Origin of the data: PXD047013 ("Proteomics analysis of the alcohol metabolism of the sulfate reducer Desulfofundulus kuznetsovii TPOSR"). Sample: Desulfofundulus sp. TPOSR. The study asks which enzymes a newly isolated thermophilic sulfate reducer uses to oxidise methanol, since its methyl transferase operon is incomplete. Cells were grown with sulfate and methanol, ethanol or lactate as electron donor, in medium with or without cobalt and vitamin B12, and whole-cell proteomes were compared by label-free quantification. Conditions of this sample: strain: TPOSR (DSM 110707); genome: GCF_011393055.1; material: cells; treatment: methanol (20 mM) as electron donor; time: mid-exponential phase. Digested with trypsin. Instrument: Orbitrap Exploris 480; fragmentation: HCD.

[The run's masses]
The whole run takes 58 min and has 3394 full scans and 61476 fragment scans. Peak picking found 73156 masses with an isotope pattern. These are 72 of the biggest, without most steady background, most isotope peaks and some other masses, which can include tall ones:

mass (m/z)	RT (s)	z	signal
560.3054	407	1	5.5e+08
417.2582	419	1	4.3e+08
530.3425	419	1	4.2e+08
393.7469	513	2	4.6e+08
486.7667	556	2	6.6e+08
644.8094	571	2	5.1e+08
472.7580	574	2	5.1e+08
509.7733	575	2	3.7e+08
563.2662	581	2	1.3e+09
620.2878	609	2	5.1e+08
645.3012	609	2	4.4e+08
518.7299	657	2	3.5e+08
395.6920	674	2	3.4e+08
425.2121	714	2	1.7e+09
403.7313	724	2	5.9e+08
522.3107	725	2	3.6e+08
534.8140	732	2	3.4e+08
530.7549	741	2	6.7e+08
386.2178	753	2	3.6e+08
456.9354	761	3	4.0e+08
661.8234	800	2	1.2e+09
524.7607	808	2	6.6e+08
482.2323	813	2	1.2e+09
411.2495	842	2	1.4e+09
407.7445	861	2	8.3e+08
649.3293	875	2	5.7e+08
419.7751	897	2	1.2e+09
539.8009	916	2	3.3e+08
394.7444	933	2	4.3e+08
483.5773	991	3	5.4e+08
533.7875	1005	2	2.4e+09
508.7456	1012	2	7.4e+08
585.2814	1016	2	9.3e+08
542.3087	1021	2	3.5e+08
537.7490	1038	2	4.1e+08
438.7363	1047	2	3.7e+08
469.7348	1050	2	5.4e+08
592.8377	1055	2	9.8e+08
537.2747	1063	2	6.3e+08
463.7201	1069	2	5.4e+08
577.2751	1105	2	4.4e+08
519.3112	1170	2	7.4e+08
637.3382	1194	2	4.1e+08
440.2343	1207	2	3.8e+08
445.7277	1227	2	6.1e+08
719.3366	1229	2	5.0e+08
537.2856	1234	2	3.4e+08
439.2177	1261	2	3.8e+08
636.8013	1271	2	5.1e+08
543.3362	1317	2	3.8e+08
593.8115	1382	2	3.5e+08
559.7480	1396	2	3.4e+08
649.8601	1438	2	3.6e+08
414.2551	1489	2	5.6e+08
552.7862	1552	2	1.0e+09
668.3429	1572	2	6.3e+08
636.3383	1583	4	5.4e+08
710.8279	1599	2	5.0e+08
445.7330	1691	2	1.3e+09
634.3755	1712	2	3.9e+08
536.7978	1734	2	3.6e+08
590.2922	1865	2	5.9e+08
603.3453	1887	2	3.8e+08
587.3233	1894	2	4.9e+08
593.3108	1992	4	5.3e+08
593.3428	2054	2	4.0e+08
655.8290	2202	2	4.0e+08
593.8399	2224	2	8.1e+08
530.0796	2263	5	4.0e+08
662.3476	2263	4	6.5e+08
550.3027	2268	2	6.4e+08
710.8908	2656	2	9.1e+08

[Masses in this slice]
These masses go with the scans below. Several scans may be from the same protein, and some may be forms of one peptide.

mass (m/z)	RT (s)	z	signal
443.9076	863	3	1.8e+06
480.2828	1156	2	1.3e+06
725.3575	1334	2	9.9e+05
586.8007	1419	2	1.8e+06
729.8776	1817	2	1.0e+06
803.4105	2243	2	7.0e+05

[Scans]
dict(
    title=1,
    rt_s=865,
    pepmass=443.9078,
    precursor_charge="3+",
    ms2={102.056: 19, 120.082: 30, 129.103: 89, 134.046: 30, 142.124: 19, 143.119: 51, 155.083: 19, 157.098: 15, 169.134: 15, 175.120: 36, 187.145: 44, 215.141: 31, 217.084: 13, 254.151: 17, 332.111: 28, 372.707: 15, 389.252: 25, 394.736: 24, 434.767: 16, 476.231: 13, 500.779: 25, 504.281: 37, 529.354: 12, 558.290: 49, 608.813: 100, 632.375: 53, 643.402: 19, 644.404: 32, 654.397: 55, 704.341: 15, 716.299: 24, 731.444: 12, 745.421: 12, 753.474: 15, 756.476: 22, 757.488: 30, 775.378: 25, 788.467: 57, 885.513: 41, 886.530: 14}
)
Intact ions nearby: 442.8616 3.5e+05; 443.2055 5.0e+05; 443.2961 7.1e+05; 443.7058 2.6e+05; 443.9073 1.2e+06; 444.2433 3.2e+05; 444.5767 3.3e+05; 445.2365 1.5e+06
Peptide: LTDDPGVKDTLR (confidence 0.99)
From: Spore coat protein JC (SAMN02745219_02250, A0A1M6I8S5, Desulfofundulus thermosubterraneus)
Annotation: 129.103 GV-CO internal, 155.083 PG internal, 157.098 GV internal, 175.120 y1, 187.145 a2, 215.141 b2, 217.084 TD internal, 254.151 PGV internal, 332.111 TDD internal, 389.252 y3, 394.736 y7++, 500.779 y9++, 504.281 y4, 558.290 y10++, 608.813 y11++, 632.375 y5, 731.444 y6, 788.467 y7, 885.513 y8

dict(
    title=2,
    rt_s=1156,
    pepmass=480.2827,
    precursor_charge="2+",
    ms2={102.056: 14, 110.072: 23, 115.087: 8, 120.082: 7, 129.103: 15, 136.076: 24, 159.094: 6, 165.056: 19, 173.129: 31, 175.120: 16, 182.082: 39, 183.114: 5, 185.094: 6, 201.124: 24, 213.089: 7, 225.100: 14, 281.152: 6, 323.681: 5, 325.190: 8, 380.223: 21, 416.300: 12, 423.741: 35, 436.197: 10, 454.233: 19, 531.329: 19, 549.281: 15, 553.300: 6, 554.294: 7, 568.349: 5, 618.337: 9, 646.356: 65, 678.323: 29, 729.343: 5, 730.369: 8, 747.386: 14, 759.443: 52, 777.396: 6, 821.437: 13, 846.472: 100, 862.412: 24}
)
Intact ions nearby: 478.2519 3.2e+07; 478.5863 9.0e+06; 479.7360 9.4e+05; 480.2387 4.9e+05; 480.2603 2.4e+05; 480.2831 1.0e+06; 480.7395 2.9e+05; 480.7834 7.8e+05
Peptide: ISIDDLKR (confidence 0.99)
From: Repressor LexA (SAMN02745219_02861, A0A1M6KEX5, Desulfofundulus thermosubterraneus)
Annotation: 173.129 a2, 175.120 y1, 183.114 b2-H2O, 201.124 b2, 323.681 y5++, 380.223 y6++, 416.300 y3, 423.741 y7++, 531.329 y4, 646.356 y5, 759.443 y6, 846.472 y7

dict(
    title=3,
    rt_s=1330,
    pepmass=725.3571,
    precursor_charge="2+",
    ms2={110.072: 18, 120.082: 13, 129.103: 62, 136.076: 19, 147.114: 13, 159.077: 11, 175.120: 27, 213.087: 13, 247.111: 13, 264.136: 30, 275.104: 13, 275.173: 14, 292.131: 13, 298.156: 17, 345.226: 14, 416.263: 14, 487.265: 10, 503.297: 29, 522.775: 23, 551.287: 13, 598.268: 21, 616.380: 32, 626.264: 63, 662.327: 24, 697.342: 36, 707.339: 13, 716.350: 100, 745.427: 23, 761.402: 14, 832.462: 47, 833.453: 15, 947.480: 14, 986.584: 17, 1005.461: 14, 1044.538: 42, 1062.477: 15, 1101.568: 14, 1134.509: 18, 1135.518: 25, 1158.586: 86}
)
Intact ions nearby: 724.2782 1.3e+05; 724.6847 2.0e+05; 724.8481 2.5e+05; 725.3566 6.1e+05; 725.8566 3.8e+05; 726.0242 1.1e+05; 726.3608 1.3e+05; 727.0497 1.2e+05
Peptide: QYGGPDSELSAAVR (confidence 0.99)
From: Spore coat protein JC (SAMN02745219_02250, A0A1M6I8S5, Desulfofundulus thermosubterraneus)
Annotation: 136.076 immonium Y, 159.077 SA internal, 175.120 y1, 213.087 PD internal, 264.136 a2, 275.104 b2-NH3, 292.131 b2, 345.226 y3, 416.263 y4, 503.297 y5, 522.775 y10++, 551.287 y11++, 616.380 y6, 716.350 p-H2O++, 745.427 y7, 832.462 y8, 947.480 y9, 1044.538 y10, 1101.568 y11, 1158.586 y12

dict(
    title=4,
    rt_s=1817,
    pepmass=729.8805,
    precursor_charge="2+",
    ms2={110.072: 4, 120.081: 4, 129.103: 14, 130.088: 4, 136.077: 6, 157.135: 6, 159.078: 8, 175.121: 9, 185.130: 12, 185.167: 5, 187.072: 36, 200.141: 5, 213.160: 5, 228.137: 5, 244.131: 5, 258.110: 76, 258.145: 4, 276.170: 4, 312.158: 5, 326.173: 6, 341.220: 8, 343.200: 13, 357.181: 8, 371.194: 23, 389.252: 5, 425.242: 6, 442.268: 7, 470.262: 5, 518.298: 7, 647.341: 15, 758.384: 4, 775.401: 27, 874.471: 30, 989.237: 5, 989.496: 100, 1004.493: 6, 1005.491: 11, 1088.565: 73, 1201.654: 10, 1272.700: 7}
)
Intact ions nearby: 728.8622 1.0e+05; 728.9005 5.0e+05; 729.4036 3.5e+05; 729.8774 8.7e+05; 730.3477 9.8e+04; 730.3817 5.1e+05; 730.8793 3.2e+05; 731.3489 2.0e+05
Peptide: GEALVDVQEELTR (confidence 0.99)
From: Spore coat protein JC (SAMN02745219_02250, A0A1M6I8S5, Desulfofundulus thermosubterraneus)
Annotation: 157.135 AL-CO internal, 159.078 a2, 175.121 y1, 185.130 AL internal, 185.167 LV-CO internal, 187.072 b2, 200.141 VQ-CO internal, 213.160 LV internal, 228.137 VQ internal, 258.110 b3, 276.170 y2, 343.200 a4, 357.181 VQE internal, 371.194 b4, 389.252 y3, 442.268 a5, 470.262 b5, 518.298 y4, 647.341 y5, 758.384 y6-NH3, 775.401 y6, 874.471 y7, 989.496 y8, 1088.565 y9, 1201.654 y10, 1272.700 y11

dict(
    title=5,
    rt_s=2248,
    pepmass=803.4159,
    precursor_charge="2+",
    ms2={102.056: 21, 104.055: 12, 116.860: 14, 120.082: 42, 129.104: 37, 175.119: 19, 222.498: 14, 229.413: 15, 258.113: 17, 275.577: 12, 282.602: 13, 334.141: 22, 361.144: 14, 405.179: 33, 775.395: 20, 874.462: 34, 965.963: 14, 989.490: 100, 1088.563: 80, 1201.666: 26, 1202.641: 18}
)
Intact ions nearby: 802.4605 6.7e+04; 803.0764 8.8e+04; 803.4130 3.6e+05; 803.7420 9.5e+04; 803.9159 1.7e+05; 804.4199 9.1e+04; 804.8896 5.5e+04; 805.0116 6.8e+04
Against scan 4, the neutral mass is about 147.07 Da heavier. Shared peaks include scan 4's y1, y6, y7, y8 and y9. Moved by the same mass: that scan's b2 to 334.141 (b3 here), b3 to 405.179 (b4 here).
Peptide: FGEALVDVQEELTR (confidence 0.99)
From: Spore coat protein JC (SAMN02745219_02250, A0A1M6I8S5, Desulfofundulus thermosubterraneus)
Annotation: 102.056 immonium E, 120.082 immonium F, 175.119 y1, 334.141 b3, 405.179 b4, 775.395 y6, 874.462 y7, 989.490 y8, 1088.563 y9

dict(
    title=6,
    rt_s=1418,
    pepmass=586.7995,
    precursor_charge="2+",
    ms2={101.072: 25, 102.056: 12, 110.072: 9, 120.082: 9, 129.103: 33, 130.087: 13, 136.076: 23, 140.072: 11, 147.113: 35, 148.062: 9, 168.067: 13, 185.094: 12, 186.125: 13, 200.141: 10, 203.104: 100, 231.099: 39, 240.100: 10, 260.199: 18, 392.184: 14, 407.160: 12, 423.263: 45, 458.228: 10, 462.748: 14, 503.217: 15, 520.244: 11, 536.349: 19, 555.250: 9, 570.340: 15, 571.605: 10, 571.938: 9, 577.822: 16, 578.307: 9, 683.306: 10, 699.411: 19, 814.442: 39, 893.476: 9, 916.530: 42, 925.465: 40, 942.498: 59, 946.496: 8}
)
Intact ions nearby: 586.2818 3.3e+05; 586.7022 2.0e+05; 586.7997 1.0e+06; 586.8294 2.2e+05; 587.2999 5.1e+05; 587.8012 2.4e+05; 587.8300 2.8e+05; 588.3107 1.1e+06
Peptide: TEQDYIYIK (confidence 0.99)
From: Stage 0 sporulation protein A homolog (GFC01_11610, A0A6N7ITK7, Desulfofundulus thermobenzoicus)
Annotation: 101.072 immonium Q, 102.056 immonium E, 129.103 y1-H2O, 130.087 y1-NH3, 136.076 immonium Y, 147.113 y1, 203.104 a2, 231.099 b2, 260.199 y2, 392.184 DYI internal, 407.160 QDY internal, 423.263 y3, 462.748 y7-H2O++, 520.244 QDYI internal, 536.349 y4, 555.250 DYIY internal, 699.411 y5, 814.442 y6, 925.465 y7-NH3, 942.498 y7

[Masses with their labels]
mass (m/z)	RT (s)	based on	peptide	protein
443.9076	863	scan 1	LTDDPGVKDTLR	Spore coat protein JC (A0A1M6I8S5)
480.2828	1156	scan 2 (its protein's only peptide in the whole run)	ISIDDLKR	Repressor LexA (A0A1M6KEX5) (rests on one peptide)
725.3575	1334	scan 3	QYGGPDSELSAAVR	Spore coat protein JC (A0A1M6I8S5)
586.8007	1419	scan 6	TEQDYIYIK	Stage 0 sporulation protein A homolog (A0A6N7ITK7)
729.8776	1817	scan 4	GEALVDVQEELTR	Spore coat protein JC (A0A1M6I8S5)
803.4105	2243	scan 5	FGEALVDVQEELTR	Spore coat protein JC (A0A1M6I8S5)

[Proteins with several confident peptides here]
- Scans 1, 3, 4 and 5: 4 peptides of Spore coat protein JC (SAMN02745219_02250, A0A1M6I8S5, Desulfofundulus thermosubterraneus). These scans cover residues 28-41, 149-160 and 173-186 of its 190 residues.